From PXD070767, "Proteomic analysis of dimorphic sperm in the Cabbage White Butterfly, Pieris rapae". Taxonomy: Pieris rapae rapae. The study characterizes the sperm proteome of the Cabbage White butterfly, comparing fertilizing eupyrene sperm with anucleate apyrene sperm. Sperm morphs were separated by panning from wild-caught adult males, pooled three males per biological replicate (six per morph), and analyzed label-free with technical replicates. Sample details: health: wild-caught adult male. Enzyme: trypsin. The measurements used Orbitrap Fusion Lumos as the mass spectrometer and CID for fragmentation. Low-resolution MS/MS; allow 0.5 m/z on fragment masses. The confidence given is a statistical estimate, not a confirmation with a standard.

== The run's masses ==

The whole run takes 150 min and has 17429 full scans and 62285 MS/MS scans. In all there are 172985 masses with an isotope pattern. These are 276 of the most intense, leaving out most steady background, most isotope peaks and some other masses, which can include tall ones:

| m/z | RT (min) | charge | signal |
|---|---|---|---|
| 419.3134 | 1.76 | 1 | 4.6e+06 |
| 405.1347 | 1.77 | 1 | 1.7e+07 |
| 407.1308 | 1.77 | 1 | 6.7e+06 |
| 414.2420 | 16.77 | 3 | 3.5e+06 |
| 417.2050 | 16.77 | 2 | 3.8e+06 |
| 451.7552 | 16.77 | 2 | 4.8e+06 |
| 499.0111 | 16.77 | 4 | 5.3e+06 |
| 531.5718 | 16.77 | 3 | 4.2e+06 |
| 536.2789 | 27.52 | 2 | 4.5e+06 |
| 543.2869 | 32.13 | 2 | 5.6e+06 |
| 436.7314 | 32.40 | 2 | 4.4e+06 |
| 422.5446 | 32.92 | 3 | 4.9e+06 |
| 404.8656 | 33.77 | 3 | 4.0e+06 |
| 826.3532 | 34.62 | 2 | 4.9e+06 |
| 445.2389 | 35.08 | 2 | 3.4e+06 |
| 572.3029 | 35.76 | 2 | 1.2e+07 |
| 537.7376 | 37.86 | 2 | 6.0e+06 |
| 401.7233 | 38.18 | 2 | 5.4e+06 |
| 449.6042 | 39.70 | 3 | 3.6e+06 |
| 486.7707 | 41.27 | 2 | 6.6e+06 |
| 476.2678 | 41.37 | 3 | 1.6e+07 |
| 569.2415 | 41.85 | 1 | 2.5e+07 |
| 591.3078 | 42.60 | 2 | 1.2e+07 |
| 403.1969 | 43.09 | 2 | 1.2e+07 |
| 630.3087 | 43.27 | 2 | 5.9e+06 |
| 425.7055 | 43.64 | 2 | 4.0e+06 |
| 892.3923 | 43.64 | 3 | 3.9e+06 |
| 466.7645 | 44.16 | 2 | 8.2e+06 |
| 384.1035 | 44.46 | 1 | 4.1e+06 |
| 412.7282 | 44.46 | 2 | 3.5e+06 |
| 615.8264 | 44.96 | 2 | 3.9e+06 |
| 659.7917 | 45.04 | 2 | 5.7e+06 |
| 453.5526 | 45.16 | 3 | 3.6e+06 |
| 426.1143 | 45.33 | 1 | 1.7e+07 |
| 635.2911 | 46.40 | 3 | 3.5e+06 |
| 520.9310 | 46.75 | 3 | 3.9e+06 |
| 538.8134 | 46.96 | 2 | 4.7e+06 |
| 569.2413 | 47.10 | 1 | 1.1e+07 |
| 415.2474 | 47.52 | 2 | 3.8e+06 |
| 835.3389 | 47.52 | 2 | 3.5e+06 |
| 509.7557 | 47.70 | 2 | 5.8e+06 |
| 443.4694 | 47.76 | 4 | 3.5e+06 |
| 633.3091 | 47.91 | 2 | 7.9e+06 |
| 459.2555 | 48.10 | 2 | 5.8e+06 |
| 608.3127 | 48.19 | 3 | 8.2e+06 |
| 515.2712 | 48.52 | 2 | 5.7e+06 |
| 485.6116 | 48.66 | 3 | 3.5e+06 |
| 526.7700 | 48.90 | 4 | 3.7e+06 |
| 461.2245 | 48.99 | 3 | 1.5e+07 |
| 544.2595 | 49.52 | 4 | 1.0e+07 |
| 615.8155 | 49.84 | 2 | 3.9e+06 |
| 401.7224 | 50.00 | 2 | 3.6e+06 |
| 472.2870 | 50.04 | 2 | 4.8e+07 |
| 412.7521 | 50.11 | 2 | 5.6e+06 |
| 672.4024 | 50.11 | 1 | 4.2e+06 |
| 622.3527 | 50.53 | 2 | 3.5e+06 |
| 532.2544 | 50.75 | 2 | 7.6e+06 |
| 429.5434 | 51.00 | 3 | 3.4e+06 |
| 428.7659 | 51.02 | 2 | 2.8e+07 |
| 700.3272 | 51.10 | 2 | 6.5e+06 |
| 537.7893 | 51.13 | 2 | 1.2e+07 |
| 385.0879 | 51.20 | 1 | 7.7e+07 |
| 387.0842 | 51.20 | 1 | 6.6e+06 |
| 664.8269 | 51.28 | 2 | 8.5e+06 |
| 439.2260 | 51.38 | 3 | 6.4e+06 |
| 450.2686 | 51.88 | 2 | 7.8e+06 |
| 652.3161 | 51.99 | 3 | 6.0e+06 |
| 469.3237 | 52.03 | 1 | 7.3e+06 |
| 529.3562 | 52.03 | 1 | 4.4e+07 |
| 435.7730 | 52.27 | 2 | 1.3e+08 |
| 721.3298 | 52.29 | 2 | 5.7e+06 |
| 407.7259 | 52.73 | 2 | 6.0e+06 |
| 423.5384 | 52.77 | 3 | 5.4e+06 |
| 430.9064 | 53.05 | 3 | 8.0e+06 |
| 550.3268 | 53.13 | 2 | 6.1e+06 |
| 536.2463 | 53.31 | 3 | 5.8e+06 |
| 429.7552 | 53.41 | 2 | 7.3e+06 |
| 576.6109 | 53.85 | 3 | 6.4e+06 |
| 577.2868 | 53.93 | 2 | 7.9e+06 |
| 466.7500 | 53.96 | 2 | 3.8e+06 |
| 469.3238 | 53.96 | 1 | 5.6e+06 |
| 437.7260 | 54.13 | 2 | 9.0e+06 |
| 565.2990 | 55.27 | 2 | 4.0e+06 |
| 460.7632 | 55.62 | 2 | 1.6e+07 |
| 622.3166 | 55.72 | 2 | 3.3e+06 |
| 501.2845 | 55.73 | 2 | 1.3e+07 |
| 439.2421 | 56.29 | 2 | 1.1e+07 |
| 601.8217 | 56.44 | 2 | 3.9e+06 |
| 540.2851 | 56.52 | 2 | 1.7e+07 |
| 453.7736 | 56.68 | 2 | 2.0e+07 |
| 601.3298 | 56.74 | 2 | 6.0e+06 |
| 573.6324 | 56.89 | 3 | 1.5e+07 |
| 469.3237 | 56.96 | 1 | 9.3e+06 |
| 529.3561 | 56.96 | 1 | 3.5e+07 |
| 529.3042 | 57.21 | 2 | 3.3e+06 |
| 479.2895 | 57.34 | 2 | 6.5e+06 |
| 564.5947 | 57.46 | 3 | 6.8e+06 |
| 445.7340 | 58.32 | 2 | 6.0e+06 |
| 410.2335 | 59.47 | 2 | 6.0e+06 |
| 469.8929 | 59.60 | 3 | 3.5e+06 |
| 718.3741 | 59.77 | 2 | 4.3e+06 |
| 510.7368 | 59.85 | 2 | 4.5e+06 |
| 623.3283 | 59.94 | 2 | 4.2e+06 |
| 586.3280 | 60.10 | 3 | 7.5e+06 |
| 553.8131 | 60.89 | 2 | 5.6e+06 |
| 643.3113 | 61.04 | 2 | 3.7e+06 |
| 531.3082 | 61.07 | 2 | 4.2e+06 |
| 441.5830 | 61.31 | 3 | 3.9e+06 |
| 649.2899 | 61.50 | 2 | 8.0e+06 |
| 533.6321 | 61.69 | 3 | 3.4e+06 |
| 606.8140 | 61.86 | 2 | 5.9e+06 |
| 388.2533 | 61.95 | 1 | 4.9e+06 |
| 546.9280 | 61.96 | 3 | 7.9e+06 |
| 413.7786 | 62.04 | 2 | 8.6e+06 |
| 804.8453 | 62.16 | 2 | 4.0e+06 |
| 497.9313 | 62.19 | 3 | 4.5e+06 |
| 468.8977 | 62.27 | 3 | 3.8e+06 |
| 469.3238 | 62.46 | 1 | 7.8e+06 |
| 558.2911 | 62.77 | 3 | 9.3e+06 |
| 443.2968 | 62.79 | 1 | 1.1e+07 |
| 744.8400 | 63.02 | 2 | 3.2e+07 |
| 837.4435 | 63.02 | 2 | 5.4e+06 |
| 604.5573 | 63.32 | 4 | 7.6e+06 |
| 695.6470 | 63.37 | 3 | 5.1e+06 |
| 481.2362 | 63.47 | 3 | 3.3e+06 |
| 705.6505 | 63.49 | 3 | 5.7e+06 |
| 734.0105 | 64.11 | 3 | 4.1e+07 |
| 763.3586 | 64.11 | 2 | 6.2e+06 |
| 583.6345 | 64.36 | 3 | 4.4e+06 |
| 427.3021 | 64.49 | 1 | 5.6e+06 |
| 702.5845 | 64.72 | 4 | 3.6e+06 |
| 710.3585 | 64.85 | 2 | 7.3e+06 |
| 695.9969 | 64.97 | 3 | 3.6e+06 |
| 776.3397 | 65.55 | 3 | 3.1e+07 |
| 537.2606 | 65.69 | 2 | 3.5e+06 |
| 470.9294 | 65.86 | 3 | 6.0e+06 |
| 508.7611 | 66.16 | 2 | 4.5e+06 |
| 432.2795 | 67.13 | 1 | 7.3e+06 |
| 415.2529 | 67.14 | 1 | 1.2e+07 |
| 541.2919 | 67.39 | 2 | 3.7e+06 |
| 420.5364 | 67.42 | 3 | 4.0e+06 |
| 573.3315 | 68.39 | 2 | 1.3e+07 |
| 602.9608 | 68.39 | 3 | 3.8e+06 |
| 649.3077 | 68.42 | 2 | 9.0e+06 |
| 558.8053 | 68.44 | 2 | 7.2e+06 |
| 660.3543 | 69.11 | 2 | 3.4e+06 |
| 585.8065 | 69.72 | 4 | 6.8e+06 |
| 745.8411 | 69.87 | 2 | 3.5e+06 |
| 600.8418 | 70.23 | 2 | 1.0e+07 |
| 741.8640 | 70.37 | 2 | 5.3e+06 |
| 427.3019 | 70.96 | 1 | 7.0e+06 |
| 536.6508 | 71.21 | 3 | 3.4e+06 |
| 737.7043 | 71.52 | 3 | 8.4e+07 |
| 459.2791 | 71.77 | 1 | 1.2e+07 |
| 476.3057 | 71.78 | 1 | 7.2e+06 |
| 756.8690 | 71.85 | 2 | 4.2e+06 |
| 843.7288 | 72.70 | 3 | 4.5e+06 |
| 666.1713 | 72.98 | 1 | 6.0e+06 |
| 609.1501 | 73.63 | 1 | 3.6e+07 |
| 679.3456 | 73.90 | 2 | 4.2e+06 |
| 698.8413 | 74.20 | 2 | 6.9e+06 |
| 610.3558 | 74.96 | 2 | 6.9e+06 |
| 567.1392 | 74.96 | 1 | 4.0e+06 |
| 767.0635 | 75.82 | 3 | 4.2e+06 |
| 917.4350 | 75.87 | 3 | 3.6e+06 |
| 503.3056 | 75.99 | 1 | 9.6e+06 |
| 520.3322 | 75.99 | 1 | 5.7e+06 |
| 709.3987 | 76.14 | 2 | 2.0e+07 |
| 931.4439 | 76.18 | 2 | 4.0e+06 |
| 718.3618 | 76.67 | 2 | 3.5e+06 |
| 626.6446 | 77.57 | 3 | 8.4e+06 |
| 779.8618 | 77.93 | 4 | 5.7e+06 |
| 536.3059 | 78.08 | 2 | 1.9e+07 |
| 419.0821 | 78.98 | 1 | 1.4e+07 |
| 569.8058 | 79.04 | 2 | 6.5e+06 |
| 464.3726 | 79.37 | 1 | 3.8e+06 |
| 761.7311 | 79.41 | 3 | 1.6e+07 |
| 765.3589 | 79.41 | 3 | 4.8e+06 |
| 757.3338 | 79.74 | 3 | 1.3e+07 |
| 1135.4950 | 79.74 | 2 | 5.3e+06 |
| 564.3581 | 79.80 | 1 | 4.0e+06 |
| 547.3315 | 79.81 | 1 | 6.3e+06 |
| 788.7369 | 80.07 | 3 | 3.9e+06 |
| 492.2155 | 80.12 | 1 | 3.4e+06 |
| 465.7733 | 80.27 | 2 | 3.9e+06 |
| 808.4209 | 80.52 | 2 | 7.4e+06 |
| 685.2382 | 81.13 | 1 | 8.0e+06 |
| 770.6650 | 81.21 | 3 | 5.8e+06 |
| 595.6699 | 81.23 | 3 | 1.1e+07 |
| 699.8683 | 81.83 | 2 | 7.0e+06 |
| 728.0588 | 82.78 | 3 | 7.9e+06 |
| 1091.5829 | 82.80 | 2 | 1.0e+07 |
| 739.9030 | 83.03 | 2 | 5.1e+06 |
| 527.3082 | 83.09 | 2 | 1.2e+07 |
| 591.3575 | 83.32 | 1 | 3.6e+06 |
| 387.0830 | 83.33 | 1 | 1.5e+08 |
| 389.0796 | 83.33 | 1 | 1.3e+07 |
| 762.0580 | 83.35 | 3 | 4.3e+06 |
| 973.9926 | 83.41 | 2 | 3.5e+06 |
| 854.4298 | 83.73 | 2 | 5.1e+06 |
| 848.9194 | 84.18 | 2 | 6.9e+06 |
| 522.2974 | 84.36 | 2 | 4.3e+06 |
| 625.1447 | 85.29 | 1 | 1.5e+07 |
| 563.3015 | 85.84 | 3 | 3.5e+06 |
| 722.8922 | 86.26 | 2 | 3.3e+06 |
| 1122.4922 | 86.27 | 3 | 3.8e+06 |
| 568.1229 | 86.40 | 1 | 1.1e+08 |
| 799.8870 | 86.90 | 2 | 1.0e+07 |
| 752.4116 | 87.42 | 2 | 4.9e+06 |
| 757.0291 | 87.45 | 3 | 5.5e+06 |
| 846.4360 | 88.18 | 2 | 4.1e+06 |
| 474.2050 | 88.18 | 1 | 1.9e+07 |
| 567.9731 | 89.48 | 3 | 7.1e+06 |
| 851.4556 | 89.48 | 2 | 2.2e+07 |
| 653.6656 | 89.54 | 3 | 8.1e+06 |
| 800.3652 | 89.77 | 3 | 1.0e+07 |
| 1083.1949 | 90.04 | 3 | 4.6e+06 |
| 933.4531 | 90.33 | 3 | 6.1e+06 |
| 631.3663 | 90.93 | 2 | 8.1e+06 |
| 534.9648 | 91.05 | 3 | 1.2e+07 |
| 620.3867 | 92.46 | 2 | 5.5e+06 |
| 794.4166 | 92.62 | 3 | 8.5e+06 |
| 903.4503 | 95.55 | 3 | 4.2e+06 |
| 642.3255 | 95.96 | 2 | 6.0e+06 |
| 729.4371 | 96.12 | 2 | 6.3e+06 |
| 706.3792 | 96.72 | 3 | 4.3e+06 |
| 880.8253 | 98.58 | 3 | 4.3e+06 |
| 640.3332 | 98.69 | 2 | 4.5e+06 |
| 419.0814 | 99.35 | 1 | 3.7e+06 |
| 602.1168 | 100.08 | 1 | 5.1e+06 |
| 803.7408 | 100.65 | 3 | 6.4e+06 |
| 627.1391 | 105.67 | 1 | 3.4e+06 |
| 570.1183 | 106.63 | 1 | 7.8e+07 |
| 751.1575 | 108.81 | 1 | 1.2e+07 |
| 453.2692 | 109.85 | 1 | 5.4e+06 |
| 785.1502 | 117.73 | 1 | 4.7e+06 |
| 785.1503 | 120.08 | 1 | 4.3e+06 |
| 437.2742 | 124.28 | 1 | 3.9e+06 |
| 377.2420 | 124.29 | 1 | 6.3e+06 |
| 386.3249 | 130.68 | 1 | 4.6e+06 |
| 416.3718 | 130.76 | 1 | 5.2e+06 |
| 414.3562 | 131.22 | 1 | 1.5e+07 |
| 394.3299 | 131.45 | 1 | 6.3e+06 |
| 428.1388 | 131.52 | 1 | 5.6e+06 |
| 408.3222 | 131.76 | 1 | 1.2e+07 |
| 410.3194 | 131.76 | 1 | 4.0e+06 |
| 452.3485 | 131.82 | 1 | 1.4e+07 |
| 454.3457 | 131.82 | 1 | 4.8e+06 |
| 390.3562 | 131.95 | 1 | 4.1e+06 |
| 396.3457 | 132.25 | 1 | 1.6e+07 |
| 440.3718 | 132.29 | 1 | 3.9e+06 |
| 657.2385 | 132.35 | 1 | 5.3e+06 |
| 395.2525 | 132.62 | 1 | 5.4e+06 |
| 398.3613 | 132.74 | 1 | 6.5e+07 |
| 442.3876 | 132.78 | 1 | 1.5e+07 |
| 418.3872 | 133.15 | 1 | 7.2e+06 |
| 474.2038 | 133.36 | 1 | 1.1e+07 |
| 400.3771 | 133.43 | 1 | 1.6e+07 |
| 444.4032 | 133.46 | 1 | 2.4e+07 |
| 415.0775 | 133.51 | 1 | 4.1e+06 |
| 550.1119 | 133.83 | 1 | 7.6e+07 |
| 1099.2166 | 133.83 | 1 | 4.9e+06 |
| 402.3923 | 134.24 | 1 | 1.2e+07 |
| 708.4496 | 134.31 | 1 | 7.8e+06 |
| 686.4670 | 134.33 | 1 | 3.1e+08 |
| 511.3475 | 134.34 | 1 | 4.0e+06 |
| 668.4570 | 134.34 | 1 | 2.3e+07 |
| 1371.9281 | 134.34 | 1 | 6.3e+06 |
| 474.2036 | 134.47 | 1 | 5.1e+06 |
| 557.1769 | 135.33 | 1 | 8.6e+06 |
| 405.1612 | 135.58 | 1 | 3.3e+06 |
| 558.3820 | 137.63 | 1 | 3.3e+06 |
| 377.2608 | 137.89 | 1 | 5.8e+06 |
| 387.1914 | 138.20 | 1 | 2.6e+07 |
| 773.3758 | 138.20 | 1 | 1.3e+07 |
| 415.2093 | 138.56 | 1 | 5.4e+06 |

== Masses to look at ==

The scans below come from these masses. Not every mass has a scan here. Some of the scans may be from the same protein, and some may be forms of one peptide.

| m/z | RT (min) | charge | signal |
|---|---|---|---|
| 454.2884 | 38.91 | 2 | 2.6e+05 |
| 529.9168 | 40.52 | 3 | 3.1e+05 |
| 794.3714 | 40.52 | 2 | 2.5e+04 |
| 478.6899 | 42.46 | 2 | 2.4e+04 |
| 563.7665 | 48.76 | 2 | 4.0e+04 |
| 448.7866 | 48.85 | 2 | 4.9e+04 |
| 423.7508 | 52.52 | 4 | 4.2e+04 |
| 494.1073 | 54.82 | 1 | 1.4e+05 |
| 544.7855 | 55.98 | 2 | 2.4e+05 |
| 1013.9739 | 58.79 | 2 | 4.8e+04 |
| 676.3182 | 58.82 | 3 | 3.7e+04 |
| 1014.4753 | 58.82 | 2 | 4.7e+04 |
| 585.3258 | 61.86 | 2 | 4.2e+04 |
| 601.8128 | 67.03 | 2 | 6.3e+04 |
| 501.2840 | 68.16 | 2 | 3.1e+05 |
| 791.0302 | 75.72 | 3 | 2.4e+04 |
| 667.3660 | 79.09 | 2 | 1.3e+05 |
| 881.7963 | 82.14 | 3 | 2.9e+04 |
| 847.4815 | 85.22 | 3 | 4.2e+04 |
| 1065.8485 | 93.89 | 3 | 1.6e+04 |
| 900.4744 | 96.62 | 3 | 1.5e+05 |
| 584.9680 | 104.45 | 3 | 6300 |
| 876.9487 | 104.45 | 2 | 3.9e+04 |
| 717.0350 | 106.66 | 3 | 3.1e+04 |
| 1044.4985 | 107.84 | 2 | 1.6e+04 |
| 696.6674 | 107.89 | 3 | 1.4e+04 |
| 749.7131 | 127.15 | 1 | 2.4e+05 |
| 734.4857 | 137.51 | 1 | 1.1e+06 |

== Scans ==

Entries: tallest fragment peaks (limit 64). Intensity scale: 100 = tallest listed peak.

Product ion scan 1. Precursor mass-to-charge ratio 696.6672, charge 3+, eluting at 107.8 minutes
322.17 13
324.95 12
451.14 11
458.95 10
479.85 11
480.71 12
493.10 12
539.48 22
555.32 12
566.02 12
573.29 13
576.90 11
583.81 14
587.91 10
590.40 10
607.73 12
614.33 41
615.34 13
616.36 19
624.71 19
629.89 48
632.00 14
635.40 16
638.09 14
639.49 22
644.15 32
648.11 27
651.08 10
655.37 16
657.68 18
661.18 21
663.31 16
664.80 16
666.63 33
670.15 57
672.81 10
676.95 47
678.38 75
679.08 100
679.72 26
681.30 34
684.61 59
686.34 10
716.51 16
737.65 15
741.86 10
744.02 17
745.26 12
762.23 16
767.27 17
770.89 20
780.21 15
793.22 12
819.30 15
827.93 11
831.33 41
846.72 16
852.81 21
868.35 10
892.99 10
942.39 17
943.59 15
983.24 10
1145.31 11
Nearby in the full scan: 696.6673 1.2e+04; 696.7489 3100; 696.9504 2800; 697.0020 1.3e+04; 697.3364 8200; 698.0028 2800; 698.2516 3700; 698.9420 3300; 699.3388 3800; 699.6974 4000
Ranking:
1. ASTGVLDLC[Carbamidomethyl]DILESYEFR, highly likely
Source protein: EDR1/CTR1/ARMC3-like peptidase-like domain-containing protein (PMACD_LOCUS7959, A0A821SL89, Pieris macdunnoughi)
Identified fragments: 322.17 -> y_2; 451.14 -> y_3; 573.29 -> b_11²⁺; 614.33 -> y_4; 615.34 -> y_4 isotope; 629.89 -> b_12²⁺; 644.15 -> b_7; 666.63 -> y_10²⁺; 780.21 -> y_12²⁺; 819.30 -> b_15²⁺

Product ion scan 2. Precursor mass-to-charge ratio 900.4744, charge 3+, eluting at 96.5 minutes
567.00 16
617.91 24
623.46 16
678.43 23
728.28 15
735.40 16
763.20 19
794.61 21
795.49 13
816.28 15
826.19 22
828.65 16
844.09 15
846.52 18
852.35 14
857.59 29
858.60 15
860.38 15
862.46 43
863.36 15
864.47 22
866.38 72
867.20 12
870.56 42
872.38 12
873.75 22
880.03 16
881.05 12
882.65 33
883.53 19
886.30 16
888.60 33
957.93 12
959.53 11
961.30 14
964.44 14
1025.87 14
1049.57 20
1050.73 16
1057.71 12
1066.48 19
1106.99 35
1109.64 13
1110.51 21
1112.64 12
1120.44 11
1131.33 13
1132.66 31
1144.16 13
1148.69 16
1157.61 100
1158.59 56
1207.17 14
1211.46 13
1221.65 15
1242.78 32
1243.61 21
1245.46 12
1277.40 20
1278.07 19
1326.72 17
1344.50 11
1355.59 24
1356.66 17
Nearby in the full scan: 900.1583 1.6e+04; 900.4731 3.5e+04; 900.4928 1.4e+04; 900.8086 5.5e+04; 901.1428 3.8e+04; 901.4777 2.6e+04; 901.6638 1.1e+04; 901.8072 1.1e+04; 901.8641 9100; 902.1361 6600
Ranking: unknown

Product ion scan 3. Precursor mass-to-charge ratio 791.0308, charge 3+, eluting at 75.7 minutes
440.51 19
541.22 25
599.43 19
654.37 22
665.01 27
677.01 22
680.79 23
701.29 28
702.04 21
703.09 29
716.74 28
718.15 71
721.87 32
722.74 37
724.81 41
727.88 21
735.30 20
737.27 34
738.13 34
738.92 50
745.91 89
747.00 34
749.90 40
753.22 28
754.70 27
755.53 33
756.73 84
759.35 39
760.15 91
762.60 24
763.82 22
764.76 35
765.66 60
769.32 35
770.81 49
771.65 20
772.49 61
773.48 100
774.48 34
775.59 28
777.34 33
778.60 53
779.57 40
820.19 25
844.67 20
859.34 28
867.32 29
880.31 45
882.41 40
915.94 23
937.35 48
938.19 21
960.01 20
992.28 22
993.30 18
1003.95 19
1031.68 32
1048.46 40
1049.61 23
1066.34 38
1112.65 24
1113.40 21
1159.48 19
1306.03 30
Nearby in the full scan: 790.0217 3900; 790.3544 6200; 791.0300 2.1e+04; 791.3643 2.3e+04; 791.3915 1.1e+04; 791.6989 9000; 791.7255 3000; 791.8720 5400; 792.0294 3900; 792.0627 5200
Ranking:
1. FKPDDESPLEFEGPEIYAC[Carbamidomethyl]K, almost certain
Source protein: Nucleosome assembly protein 1-like 4 (PIBRA_LOCUS2689, A0A9P0X5J1, Pieris brassicae)
Identified fragments: 541.22 -> y_4; 654.37 -> y_5; 718.15 -> b_12²⁺; 777.34 -> y_13²⁺; 820.19 -> y_14²⁺; 859.34 -> b_15²⁺; 880.31 -> y_7; 915.94 -> b_16²⁺; 937.35 -> y_8; 938.19 -> y_8 isotope; 1048.46 -> y_18²⁺; 1066.34 -> y_9; 1112.65 -> y_19²⁺

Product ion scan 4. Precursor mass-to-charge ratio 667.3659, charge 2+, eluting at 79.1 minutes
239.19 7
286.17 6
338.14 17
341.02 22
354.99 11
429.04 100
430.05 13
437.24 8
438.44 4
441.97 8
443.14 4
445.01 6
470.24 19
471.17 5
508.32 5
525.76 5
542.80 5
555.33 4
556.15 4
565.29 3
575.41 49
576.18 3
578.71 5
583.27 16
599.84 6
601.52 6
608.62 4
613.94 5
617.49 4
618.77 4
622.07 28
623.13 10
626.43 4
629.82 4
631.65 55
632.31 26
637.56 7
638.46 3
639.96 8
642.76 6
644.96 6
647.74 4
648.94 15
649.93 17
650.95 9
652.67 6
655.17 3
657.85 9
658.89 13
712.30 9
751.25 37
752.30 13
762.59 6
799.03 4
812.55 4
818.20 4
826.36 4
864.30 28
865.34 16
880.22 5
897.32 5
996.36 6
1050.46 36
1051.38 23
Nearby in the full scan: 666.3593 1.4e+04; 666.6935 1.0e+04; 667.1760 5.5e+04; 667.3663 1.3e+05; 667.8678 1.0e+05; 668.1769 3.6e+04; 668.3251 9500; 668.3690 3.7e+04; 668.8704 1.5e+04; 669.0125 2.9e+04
Ranking:
1. IAVWIENAVYR, almost certain
Source protein: Uncharacterized protein (PIBRA_LOCUS10767, A0A9P0XFR1, Pieris brassicae)
Identified fragments: 338.14 -> y_2; 437.24 -> y_3; 470.24 -> b_4; 471.17 -> b_4 isotope; 508.32 -> y_4; 525.76 -> y_8²⁺; 555.33 -> a_5; 565.29 -> b_5-H2O; 575.41 -> y_9²⁺; 583.27 -> b_5; 712.30 -> b_6; 751.25 -> y_6; 752.30 -> y_6 isotope; 826.36 -> b_7; 864.30 -> y_7; 865.34 -> y_7 isotope; 897.32 -> b_8; 996.36 -> b_9; 1050.46 -> y_8; 1051.38 -> y_8 isotope

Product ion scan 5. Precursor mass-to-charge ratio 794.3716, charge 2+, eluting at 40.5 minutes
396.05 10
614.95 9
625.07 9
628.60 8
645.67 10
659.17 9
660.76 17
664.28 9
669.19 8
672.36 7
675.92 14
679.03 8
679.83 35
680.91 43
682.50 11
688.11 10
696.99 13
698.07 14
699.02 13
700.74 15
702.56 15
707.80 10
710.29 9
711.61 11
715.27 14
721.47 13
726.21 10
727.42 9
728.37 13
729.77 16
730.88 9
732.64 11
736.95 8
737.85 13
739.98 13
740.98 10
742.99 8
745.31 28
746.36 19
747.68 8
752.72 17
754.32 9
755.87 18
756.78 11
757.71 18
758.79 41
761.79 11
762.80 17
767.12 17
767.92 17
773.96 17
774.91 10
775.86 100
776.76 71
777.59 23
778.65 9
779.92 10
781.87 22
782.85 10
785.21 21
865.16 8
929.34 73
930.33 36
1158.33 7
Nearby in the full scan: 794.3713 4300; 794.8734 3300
Ranking:
1. WENTKPGNLDEER, highly likely
Source protein: Uncharacterized protein (PMACD_LOCUS477, A0A821LAG4, Pieris macdunnoughi)
Identified fragments: 659.17 -> b_5; 929.34 -> y_8; 930.33 -> y_8 isotope; 1158.33 -> y_10

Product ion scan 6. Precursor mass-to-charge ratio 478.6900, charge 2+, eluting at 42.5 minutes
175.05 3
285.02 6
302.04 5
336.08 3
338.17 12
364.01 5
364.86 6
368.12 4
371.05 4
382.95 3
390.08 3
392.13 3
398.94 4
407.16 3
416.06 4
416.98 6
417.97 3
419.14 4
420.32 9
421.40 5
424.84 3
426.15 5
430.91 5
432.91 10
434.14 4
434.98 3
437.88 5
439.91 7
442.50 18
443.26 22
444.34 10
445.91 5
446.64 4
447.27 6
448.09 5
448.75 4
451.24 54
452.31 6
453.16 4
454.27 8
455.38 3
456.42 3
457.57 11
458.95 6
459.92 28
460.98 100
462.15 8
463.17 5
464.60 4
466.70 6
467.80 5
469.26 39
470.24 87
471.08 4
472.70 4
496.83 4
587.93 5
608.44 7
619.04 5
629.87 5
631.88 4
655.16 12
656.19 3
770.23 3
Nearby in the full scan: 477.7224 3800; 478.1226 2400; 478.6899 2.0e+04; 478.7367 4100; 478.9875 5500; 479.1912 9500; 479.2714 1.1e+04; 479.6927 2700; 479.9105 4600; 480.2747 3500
Ranking:
1. WDSDDYR, almost certain
Source protein: Zinc finger CHCC-type domain-containing protein (PIBRA_LOCUS2755, A0A9P0T2Y0, Pieris brassicae)
Identified fragments: 175.05 -> y_1; 302.04 -> b_2; 338.17 -> y_2; 371.05 -> b_3-H2O; 469.26 -> prec-H2O²⁺; 619.04 -> b_5; 655.16 -> y_5; 656.19 -> y_5 isotope; 770.23 -> y_6

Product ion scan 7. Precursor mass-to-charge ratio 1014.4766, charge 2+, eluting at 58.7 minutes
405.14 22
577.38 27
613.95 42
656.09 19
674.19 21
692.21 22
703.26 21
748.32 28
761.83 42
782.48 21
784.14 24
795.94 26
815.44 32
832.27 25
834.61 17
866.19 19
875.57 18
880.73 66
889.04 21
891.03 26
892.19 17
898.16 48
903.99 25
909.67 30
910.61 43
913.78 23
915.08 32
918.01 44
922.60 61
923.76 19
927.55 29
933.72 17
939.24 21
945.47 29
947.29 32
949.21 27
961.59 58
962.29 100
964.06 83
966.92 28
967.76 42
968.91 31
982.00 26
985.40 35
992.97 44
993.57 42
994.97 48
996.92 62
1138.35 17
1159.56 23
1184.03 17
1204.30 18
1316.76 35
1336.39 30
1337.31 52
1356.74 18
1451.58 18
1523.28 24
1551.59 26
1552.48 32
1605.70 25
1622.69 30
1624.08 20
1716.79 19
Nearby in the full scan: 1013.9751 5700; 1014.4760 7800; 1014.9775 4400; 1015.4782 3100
Ranking:
1. YIQATDLSESSQEAVEEK as its M+1 isotope, more likely than not
Source protein: ADF-H domain-containing protein (PIBRA_LOCUS13132, A0A9P0TTC2, Pieris brassicae), if the peptide is right
Identified fragments: 405.14 -> y_3 or b_3; 577.38 -> b_5; 674.19 -> b_6-H2O; 692.21 -> b_6; 832.27 -> y_7; 1551.59 -> y_14; 1605.70 -> b_15-NH3 or y_15-NH3; 1622.69 -> y_15

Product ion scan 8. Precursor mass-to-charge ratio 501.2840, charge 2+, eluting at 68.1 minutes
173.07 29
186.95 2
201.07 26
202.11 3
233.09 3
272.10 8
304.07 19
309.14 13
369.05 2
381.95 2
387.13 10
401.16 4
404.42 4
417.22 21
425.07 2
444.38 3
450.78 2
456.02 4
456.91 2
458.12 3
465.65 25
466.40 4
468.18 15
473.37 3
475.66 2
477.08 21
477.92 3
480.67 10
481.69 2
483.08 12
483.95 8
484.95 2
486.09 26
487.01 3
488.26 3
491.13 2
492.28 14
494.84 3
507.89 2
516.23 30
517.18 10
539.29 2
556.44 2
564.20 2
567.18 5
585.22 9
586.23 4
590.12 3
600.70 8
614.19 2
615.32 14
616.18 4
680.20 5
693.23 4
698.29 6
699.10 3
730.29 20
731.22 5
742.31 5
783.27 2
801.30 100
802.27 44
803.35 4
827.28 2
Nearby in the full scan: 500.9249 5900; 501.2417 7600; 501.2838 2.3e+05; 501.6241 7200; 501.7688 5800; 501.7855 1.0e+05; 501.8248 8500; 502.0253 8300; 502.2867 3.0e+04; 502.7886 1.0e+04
Ranking:
1. SIADVVLER, almost certain
Source protein: Uncharacterized protein (PIBRA_LOCUS10767, A0A9P0XFR1, Pieris brassicae)
Identified fragments: 173.07 -> a_2; 201.07 -> b_2; 272.10 -> b_3; 304.07 -> y_2; 369.05 -> b_4-H2O; 387.13 -> b_4; 401.16 -> y_7²⁺; 417.22 -> y_3; 468.18 -> b_5-H2O; 486.09 -> b_5; 487.01 -> b_5 isotope; 492.28 -> prec-H2O²⁺; 516.23 -> y_4; 517.18 -> y_4 isotope; 567.18 -> b_6-H2O; 585.22 -> b_6; 586.23 -> b_6 isotope; 615.32 -> y_5; 616.18 -> y_5 isotope; 698.29 -> b_7; 699.10 -> b_7 isotope; 730.29 -> y_6; 731.22 -> y_6 isotope; 783.27 -> y_7-H2O; 801.30 -> y_7; 802.27 -> y_7 isotope; 827.28 -> b_8

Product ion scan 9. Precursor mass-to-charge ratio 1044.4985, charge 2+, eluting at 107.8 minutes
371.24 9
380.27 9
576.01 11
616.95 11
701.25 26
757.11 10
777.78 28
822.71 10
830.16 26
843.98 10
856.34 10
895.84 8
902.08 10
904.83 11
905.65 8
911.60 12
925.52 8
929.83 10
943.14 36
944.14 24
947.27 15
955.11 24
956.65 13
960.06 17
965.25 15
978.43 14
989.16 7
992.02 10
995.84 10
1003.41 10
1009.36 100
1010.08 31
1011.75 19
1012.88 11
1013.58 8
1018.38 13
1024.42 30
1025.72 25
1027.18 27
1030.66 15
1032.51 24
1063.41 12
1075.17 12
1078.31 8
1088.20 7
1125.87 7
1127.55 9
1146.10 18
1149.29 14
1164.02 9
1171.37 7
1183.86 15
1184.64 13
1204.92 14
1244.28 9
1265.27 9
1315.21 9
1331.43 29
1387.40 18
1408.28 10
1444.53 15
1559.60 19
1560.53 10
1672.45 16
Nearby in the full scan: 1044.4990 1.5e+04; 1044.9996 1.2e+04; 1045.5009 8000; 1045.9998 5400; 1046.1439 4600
Ranking:
1. ASTGVLDLC[Carbamidomethyl]DILESYEFR, almost certain
Source protein: EDR1/CTR1/ARMC3-like peptidase-like domain-containing protein (PMACD_LOCUS7959, A0A821SL89, Pieris macdunnoughi)
Identified fragments: 701.25 -> y_5; 757.11 -> b_8; 830.16 -> y_6; 925.52 -> y_7-H2O; 943.14 -> y_7; 944.14 -> y_7 isotope; 965.25 -> y_16²⁺; 1009.36 -> y_17²⁺; 1032.51 -> b_10; 1171.37 -> y_9; 1331.43 -> y_10; 1387.40 -> b_13; 1444.53 -> y_11; 1559.60 -> y_12; 1560.53 -> y_12 isotope; 1672.45 -> y_13

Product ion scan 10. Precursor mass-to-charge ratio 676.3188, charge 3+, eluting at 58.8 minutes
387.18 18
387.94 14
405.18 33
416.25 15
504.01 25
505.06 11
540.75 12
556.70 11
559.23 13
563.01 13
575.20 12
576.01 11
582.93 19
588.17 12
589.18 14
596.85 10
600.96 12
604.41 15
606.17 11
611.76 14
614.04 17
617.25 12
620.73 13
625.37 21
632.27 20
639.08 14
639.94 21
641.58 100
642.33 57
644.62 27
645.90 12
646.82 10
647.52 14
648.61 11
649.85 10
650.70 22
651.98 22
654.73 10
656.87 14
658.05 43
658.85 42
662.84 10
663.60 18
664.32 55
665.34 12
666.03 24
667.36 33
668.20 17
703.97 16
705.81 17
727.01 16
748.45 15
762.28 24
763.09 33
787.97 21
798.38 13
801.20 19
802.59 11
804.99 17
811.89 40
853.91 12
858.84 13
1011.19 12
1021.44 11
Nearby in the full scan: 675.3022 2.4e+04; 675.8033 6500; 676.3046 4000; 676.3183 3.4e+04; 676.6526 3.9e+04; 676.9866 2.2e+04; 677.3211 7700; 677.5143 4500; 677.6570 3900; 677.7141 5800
Ranking:
1. YIQATDLSESSQEAVEEK, highly likely
Source protein: ADF-H domain-containing protein (PIBRA_LOCUS13132, A0A9P0TTC2, Pieris brassicae)
Identified fragments: 387.18 -> b_3-H2O or y_3-H2O; 405.18 -> y_3 or b_3; 504.01 -> y_9²⁺ or y_4; 559.23 -> b_5-H2O or y_10-H2O²⁺; 575.20 -> y_5; 611.76 -> y_11²⁺; 727.01 -> b_13²⁺; 762.28 -> b_14²⁺; 811.89 -> y_15²⁺ or b_15²⁺; 1021.44 -> b_9

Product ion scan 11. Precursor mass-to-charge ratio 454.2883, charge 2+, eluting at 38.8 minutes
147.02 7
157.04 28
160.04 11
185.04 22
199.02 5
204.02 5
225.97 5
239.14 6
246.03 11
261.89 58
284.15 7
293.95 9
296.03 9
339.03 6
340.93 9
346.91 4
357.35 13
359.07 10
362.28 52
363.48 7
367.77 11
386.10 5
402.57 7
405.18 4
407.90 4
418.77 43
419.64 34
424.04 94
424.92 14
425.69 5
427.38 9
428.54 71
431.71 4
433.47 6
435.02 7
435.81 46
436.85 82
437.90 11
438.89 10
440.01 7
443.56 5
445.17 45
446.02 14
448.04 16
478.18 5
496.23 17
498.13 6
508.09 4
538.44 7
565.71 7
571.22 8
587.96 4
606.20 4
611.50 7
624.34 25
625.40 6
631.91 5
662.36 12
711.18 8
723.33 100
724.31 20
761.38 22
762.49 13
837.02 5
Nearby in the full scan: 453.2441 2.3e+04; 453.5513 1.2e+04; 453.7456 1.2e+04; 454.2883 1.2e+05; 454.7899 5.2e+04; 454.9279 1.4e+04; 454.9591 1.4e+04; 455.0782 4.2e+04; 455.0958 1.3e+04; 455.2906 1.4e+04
Ranking:
1. AIVQHLVK, almost certain
Source protein: Uncharacterized protein (PMACD_LOCUS477, A0A821LAG4, Pieris macdunnoughi)
Identified fragments: 147.02 -> y_1; 157.04 -> a_2; 185.04 -> b_2; 246.03 -> y_2; 284.15 -> b_3; 359.07 -> y_3; 362.28 -> y_6²⁺; 418.77 -> y_7²⁺; 445.17 -> prec-H2O²⁺; 478.18 -> y_4-H2O; 496.23 -> y_4; 624.34 -> y_5; 625.40 -> y_5 isotope; 662.36 -> b_6; 723.33 -> y_6; 724.31 -> y_6 isotope; 761.38 -> b_7; 762.49 -> b_7 isotope

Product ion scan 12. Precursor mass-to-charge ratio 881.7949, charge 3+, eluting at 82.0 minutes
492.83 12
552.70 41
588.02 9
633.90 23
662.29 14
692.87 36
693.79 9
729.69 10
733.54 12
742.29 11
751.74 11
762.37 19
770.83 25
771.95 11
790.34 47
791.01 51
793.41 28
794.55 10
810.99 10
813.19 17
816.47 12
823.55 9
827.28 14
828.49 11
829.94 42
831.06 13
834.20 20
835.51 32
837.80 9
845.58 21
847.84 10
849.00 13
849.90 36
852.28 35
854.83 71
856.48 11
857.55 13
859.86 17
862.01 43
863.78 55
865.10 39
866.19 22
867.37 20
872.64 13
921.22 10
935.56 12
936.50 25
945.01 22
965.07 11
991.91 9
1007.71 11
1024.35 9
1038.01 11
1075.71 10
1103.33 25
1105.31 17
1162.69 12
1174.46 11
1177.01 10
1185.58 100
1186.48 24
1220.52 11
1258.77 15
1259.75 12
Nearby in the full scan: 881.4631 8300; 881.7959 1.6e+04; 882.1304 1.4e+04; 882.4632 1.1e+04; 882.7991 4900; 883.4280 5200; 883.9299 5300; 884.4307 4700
Ranking:
1. IC[Carbamidomethyl]PPKPIEPPEPIAPC[Carbamidomethyl]LAIC[Carbamidomethyl]IEK as its M+1 isotope, more likely than not
Source protein: Uncharacterized protein (PIBRA_LOCUS9135, A0A9P0XC83, Pieris brassicae), if the peptide is right
Identified fragments: 588.02 -> y_10²⁺; 662.29 -> y_5; 692.87 -> y_12²⁺; 733.54 -> y_6; 854.83 -> y_15²⁺; 935.56 -> b_8; 1024.35 -> y_18²⁺; 1174.46 -> y_10; 1185.58 -> y_21²⁺; 1258.77 -> b_11; 1259.75 -> b_11 isotope

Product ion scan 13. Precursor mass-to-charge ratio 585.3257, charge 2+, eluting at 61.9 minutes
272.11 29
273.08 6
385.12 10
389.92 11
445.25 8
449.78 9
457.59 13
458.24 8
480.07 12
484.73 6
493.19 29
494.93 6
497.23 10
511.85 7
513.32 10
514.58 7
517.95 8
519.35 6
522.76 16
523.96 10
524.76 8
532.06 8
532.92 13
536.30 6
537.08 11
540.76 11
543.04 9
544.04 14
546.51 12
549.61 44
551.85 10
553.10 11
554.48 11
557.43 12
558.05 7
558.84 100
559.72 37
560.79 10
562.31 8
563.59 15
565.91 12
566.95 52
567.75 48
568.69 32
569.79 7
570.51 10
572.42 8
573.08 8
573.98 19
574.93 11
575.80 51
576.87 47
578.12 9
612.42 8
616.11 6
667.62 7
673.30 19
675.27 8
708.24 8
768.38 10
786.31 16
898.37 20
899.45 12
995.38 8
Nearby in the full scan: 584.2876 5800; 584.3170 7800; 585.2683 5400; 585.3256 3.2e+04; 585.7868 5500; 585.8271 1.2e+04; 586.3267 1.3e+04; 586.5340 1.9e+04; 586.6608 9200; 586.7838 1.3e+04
Ranking:
1. ALAQLC[Carbamidomethyl]QLPR, almost certain
Source protein: EDR1/CTR1/ARMC3-like peptidase-like domain-containing protein (PMACD_LOCUS7959, A0A821SL89, Pieris macdunnoughi)
Identified fragments: 272.11 -> y_2; 385.12 -> y_3; 493.19 -> y_8²⁺; 497.23 -> b_5; 513.32 -> y_4; 549.61 -> y_9²⁺; 673.30 -> y_5; 768.38 -> b_7-NH3 or y_6-H2O; 786.31 -> y_6; 898.37 -> b_8; 899.45 -> b_8 isotope; 995.38 -> b_9

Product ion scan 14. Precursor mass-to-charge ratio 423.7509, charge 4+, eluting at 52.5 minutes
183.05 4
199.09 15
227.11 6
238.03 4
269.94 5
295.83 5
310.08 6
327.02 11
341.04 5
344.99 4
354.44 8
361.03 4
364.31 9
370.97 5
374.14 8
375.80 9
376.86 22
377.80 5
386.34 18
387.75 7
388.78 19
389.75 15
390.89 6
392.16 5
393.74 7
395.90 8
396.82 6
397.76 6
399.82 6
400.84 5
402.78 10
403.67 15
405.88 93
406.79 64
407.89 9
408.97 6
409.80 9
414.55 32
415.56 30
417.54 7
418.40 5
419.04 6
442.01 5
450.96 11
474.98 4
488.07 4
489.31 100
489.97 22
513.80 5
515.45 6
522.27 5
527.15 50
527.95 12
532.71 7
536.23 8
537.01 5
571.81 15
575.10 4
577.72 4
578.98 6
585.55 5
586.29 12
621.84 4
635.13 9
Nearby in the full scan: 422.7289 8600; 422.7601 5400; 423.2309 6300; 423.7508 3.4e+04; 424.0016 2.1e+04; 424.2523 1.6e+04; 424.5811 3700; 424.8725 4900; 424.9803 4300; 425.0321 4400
Ranking: not identified

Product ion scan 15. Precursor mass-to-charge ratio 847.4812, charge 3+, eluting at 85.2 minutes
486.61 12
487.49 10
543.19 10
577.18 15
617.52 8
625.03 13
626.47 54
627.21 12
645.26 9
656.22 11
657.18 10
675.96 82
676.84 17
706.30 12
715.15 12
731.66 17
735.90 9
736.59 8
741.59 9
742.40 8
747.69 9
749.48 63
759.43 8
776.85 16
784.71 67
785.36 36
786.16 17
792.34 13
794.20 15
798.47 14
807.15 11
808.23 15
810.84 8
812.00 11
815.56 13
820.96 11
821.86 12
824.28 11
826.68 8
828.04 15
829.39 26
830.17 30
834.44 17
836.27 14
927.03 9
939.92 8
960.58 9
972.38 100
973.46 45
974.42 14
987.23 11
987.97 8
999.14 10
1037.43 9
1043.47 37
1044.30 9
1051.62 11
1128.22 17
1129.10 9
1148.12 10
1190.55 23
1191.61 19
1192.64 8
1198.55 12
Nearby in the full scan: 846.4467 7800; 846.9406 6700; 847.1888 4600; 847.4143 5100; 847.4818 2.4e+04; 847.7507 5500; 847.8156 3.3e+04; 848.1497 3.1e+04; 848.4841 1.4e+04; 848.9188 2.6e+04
Ranking:
1. [Carbamidomethyl]-VETGVLKPGTIVVFAPANITTEVK, highly likely
Source protein: Elongation factor 1-alpha (PIBRA_LOCUS1458, A0A9P0X1D2, Pieris brassicae)
Identified fragments: 543.19 -> b_5; 577.18 -> y_5; 617.52 -> b_12-H2O²⁺; 626.47 -> b_12²⁺; 645.26 -> y_12²⁺; 656.22 -> b_6; 675.96 -> b_13²⁺; 749.48 -> b_14²⁺; 784.71 -> b_15²⁺; 830.17 -> y_16²⁺; 972.38 -> y_9; 973.46 -> y_9 isotope; 1043.47 -> y_10; 1044.30 -> y_10 isotope; 1128.22 -> y_22²⁺; 1148.12 -> b_22²⁺; 1190.55 -> y_11; 1191.61 -> y_11 isotope

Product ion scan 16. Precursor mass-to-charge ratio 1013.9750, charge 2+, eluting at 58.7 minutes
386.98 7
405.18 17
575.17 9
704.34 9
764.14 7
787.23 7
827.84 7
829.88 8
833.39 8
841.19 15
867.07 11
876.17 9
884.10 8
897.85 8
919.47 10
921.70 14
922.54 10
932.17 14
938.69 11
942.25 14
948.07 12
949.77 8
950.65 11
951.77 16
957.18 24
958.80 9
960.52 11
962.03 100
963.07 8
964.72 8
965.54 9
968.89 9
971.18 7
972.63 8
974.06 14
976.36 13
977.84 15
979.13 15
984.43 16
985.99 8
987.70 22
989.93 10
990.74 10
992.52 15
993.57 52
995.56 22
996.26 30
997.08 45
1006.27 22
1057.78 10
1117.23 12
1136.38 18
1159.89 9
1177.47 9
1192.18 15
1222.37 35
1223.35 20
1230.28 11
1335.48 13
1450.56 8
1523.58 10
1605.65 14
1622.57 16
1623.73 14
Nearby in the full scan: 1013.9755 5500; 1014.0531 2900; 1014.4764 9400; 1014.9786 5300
Ranking:
1. YIQATDLSESSQEAVEEK, almost certain
Source protein: ADF-H domain-containing protein (PIBRA_LOCUS13132, A0A9P0TTC2, Pieris brassicae)
Identified fragments: 405.18 -> y_3 or b_3; 575.17 -> y_5; 704.34 -> y_6; 787.23 -> b_7-H2O; 1006.27 -> y_9; 1177.47 -> b_11-H2O; 1222.37 -> y_11; 1223.35 -> y_11 isotope; 1335.48 -> y_12; 1450.56 -> y_13; 1523.58 -> b_14; 1605.65 -> b_15-NH3 or y_15-NH3; 1622.57 -> y_15 or b_15

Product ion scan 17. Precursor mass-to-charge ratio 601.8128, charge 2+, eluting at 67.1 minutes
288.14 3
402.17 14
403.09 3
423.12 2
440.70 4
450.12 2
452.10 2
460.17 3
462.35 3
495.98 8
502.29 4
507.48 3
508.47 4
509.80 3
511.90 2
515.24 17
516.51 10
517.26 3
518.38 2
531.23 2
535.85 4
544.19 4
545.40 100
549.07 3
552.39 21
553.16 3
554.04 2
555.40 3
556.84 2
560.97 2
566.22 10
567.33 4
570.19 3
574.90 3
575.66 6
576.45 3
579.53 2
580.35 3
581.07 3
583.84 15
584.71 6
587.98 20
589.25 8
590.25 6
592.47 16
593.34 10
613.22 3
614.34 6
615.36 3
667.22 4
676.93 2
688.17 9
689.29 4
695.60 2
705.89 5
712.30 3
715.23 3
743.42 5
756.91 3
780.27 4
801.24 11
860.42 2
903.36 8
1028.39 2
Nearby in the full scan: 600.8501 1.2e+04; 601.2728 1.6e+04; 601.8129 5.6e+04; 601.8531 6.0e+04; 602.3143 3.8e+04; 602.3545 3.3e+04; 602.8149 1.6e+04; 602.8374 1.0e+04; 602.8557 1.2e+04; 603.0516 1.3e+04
Ranking:
1. GIEC[Carbamidomethyl]EVINLR, almost certain
Source protein: Pyruvate dehydrogenase E1 component subunit beta (PIBRA_LOCUS2382, A0A9P0T1E3, Pieris brassicae)
Identified fragments: 288.14 -> y_2; 402.17 -> y_3; 403.09 -> y_3 isotope; 460.17 -> b_4; 515.24 -> y_4; 589.25 -> b_5; 614.34 -> y_5; 615.36 -> y_5 isotope; 688.17 -> b_6; 689.29 -> b_6 isotope; 743.42 -> y_6; 801.24 -> b_7; 903.36 -> y_7; 1028.39 -> b_9

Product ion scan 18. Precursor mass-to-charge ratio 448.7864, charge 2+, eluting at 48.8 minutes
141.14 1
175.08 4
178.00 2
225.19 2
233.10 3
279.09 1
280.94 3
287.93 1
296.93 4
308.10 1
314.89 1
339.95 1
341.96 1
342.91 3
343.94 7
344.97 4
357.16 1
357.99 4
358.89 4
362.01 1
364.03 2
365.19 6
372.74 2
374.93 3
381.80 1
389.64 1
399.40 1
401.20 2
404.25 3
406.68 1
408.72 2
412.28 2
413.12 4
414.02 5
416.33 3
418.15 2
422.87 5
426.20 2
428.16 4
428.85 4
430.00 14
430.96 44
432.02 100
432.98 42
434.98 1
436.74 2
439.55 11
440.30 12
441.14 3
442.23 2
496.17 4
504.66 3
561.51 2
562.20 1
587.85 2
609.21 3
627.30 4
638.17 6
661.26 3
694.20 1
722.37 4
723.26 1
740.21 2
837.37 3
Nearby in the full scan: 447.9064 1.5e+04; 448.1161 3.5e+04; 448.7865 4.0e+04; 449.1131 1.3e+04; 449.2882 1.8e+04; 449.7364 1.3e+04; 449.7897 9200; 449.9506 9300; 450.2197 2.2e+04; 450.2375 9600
Ranking:
1. RIPEIIR, about even
2. RIPELIR, about even
The sequence fits with Ile and with Leu.
Source protein: EF-hand domain-containing protein (PMACD_LOCUS3010, A0A821NR74, Pieris macdunnoughi)
Identified fragments, taking the likeliest candidate: 175.08 -> y_1; 401.20 -> y_3; 439.55 -> prec-H2O²⁺; 496.17 -> b_4; 627.30 -> y_5

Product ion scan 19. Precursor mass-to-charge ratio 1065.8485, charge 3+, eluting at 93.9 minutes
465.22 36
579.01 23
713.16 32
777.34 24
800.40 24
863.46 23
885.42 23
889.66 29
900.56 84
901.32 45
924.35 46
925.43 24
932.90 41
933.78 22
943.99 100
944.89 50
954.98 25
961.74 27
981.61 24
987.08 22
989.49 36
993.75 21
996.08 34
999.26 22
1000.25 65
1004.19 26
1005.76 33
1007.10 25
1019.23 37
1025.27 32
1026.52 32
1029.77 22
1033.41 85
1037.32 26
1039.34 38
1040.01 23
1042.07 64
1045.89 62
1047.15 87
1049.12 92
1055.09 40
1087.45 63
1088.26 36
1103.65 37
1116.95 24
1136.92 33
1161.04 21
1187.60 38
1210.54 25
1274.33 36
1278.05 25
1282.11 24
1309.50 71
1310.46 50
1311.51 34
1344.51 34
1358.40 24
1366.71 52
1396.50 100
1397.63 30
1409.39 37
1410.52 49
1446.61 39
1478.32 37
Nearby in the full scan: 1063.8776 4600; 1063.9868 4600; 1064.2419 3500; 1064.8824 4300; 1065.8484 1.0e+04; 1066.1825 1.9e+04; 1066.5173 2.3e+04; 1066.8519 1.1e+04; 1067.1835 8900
Ranking:
1. IKSALEEDYFLSPEQTEQYFQAISGSSK, highly likely
Source protein: Uncharacterized protein (PIBRA_LOCUS10767, A0A9P0XFR1, Pieris brassicae)
Identified fragments: 465.22 -> y_5; 777.34 -> y_8; 900.56 -> y_16²⁺; 924.35 -> y_9; 925.43 -> y_9 isotope; 943.99 -> y_17²⁺; 1000.25 -> y_18²⁺; 1055.09 -> b_18²⁺; 1087.45 -> y_10; 1088.26 -> y_10 isotope; 1136.92 -> b_19²⁺; 1210.54 -> b_20²⁺; 1274.33 -> b_21²⁺; 1278.05 -> y_22²⁺; 1309.50 -> b_11 or b_22²⁺; 1344.51 -> y_12; 1396.50 -> b_12; 1397.63 -> b_12 isotope; 1409.39 -> b_24²⁺

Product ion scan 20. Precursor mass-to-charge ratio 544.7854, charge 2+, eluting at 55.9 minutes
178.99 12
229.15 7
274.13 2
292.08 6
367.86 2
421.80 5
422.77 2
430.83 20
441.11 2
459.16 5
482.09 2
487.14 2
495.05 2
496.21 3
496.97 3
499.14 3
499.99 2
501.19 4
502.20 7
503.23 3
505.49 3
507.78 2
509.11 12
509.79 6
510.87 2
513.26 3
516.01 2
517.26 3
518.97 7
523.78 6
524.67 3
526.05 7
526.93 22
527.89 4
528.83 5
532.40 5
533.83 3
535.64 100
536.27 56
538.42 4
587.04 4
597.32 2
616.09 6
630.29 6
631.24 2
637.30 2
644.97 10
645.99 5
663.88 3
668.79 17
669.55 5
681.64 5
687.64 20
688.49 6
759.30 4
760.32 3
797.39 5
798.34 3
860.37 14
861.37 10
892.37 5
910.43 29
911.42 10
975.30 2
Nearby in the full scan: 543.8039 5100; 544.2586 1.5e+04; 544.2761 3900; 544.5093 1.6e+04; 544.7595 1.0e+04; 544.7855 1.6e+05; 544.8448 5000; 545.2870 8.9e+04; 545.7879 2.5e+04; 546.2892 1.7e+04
Ranking:
1. LDTEKPLIC[Carbamidomethyl], almost certain
Source protein: Uncharacterized protein (PIBRA_LOCUS10767, A0A9P0XFR1, Pieris brassicae)
Identified fragments: 178.99 -> y_1; 229.15 -> b_2; 274.13 -> y_2-H2O; 292.08 -> y_2; 430.83 -> y_7²⁺; 441.11 -> b_4-H2O; 459.16 -> b_4; 502.20 -> y_4; 503.23 -> y_4 isotope; 535.64 -> prec-H2O²⁺; 630.29 -> y_5; 631.24 -> y_5 isotope; 759.30 -> y_6; 797.39 -> b_7; 860.37 -> y_7; 861.37 -> y_7 isotope; 892.37 -> b_8-H2O; 910.43 -> b_8; 911.42 -> b_8 isotope

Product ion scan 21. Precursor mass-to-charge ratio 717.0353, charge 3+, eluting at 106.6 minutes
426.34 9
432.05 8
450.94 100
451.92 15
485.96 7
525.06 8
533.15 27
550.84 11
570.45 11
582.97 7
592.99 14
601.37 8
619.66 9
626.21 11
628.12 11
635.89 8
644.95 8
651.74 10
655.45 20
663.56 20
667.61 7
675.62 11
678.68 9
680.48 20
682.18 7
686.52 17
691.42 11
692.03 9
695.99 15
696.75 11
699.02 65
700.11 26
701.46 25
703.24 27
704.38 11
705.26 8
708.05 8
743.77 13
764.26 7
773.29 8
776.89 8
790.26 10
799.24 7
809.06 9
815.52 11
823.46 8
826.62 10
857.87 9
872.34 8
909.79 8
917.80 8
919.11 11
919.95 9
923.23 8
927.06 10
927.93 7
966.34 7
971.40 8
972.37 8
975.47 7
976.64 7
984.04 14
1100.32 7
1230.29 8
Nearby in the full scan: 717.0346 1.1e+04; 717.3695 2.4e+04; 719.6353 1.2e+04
Ranking:
1. AQLLAEFVVEQMSGLTQER, almost certain
Source protein: EDR1/CTR1/ARMC3-like peptidase-like domain-containing protein (PMACD_LOCUS7959, A0A821SL89, Pieris macdunnoughi)
Identified fragments: 426.34 -> b_4; 432.05 -> y_3; 525.06 -> y_9²⁺; 533.15 -> y_4; 550.84 -> b_10²⁺; 626.21 -> b_6; 703.24 -> y_6; 704.38 -> y_6 isotope; 790.26 -> y_7; 809.06 -> b_15²⁺; 872.34 -> b_8; 919.11 -> y_16²⁺; 923.23 -> b_17²⁺; 971.40 -> b_9; 975.47 -> y_17²⁺; 1100.32 -> b_10

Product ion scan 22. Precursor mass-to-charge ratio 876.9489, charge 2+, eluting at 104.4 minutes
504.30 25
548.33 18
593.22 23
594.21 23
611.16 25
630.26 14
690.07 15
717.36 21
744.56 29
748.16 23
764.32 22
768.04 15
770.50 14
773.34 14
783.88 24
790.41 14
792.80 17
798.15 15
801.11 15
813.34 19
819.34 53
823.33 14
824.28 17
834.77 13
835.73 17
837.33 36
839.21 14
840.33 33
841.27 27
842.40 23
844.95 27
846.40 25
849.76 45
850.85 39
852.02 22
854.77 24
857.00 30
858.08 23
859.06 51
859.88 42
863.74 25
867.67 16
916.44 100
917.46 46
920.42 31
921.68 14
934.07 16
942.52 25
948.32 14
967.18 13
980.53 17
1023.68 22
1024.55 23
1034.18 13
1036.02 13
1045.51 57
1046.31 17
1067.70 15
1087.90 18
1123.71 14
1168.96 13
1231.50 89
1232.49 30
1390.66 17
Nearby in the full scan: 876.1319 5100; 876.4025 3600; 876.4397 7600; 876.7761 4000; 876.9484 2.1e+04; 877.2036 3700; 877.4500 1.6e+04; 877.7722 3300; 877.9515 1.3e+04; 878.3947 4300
Ranking:
1. YTVSAWEPALEAIFR, highly likely
Source protein: EDR1/CTR1/ARMC3-like peptidase-like domain-containing protein (PMACD_LOCUS7959, A0A821SL89, Pieris macdunnoughi)
Identified fragments: 819.34 -> y_7; 837.33 -> b_7; 916.44 -> y_8; 917.46 -> y_8 isotope; 1045.51 -> y_9; 1046.31 -> y_9 isotope; 1231.50 -> y_10; 1232.49 -> y_10 isotope

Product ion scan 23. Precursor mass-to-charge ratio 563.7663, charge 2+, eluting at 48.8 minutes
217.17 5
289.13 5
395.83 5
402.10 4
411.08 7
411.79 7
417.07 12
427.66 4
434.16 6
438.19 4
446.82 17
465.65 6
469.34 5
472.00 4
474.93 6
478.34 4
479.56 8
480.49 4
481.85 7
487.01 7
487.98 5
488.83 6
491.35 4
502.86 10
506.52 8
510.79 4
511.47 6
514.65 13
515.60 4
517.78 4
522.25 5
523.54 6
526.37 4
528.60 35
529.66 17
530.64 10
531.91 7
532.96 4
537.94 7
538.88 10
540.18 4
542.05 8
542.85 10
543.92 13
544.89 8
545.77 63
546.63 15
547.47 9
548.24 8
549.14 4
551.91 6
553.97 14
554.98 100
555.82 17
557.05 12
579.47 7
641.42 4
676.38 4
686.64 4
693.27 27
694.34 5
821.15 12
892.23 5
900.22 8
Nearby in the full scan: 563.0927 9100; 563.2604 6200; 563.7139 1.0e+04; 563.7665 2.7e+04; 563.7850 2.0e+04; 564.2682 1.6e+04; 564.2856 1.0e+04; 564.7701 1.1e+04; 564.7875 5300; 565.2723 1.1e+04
Ranking:
1. FSAQEFQNR, highly likely
Source protein: EDR1/CTR1/ARMC3-like peptidase-like domain-containing protein (PMACD_LOCUS7959, A0A821SL89, Pieris macdunnoughi)
Identified fragments: 289.13 -> y_2; 417.07 -> y_3; 434.16 -> b_4; 446.82 -> y_7²⁺; 554.98 -> prec-H2O²⁺; 693.27 -> y_5; 694.34 -> y_5 isotope; 821.15 -> y_6 or b_7-NH3; 892.23 -> y_7

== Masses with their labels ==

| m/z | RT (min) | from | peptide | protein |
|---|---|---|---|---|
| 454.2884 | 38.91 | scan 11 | AIVQHLVK | Uncharacterized protein (A0A821LAG4) |
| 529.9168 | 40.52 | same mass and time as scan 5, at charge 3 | WENTKPGNLDEER | Uncharacterized protein (A0A821LAG4) |
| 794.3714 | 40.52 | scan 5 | WENTKPGNLDEER | Uncharacterized protein (A0A821LAG4) |
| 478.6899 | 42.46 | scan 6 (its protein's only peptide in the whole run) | WDSDDYR | Zinc finger CHCC-type domain-containing protein (A0A9P0T2Y0) (rests on one peptide) |
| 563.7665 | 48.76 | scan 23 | FSAQEFQNR | EDR1/CTR1/ARMC3-like peptidase-like domain-containing protein (A0A821SL89) |
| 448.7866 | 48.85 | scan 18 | RIPEIIR (I or L uncertain) | EF-hand domain-containing protein (A0A821NR74) |
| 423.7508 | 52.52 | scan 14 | unknown | - |
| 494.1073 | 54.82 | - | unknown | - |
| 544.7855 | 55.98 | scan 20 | LDTEKPLIC[Carbamidomethyl] | Uncharacterized protein (A0A9P0XFR1) |
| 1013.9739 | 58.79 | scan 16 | YIQATDLSESSQEAVEEK | ADF-H domain-containing protein (A0A9P0TTC2) |
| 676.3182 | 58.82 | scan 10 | YIQATDLSESSQEAVEEK | ADF-H domain-containing protein (A0A9P0TTC2) |
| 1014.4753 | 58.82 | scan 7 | YIQATDLSESSQEAVEEK as its M+1 isotope (uncertain) | ADF-H domain-containing protein (A0A9P0TTC2), if the peptide is right |
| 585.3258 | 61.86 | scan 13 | ALAQLC[Carbamidomethyl]QLPR | EDR1/CTR1/ARMC3-like peptidase-like domain-containing protein (A0A821SL89) |
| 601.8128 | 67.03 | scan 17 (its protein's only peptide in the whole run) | GIEC[Carbamidomethyl]EVINLR | Pyruvate dehydrogenase E1 component subunit beta (A0A9P0T1E3) (rests on one peptide) |
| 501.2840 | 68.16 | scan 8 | SIADVVLER | Uncharacterized protein (A0A9P0XFR1) |
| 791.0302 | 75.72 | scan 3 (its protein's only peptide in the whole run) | FKPDDESPLEFEGPEIYAC[Carbamidomethyl]K | Nucleosome assembly protein 1-like 4 (A0A9P0X5J1) (rests on one peptide) |
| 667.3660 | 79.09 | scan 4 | IAVWIENAVYR | Uncharacterized protein (A0A9P0XFR1) |
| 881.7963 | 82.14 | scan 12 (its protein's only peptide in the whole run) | IC[Carbamidomethyl]PPKPIEPPEPIAPC[Carbamidomethyl]LAIC[Carbamidomethyl]IEK as its M+1 isotope (uncertain) | Uncharacterized protein (A0A9P0XC83), if the peptide is right (rests on one peptide) |
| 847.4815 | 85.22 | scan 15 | [Carbamidomethyl]-VETGVLKPGTIVVFAPANITTEVK | Elongation factor 1-alpha (A0A9P0X1D2) |
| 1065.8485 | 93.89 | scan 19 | IKSALEEDYFLSPEQTEQYFQAISGSSK | Uncharacterized protein (A0A9P0XFR1) |
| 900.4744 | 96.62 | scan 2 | unknown | - |
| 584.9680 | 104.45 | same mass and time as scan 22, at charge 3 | YTVSAWEPALEAIFR | EDR1/CTR1/ARMC3-like peptidase-like domain-containing protein (A0A821SL89) |
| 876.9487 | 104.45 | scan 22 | YTVSAWEPALEAIFR | EDR1/CTR1/ARMC3-like peptidase-like domain-containing protein (A0A821SL89) |
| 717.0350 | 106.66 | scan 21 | AQLLAEFVVEQMSGLTQER | EDR1/CTR1/ARMC3-like peptidase-like domain-containing protein (A0A821SL89) |
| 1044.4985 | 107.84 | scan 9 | ASTGVLDLC[Carbamidomethyl]DILESYEFR | EDR1/CTR1/ARMC3-like peptidase-like domain-containing protein (A0A821SL89) |
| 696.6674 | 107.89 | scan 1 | ASTGVLDLC[Carbamidomethyl]DILESYEFR | EDR1/CTR1/ARMC3-like peptidase-like domain-containing protein (A0A821SL89) |
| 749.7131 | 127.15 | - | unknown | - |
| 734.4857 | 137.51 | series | probably a PEG-type polymer or detergent, one of a series 44.026 Da apart in neutral mass | - |

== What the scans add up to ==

- Scans 1, 9, 13, 21, 22 and 23: 5 peptides of EDR1/CTR1/ARMC3-like peptidase-like domain-containing protein (PMACD_LOCUS7959, A0A821SL89, Pieris macdunnoughi). These scans cover residues 56-64, 94-103, 241-258, 550-564 and 707-725 of its 859 residues.
- Scans 4, 8, 19 and 20: 4 peptides of Uncharacterized protein (PIBRA_LOCUS10767, A0A9P0XFR1, Pieris brassicae). These scans cover residues 83-110, 168-176, 205-215 and 232-240 of its 240 residues.
- Scans 5 and 11: 2 peptides of Uncharacterized protein (PMACD_LOCUS477, A0A821LAG4, Pieris macdunnoughi). These scans cover residues 40-52 and 55-62 of its 162 residues.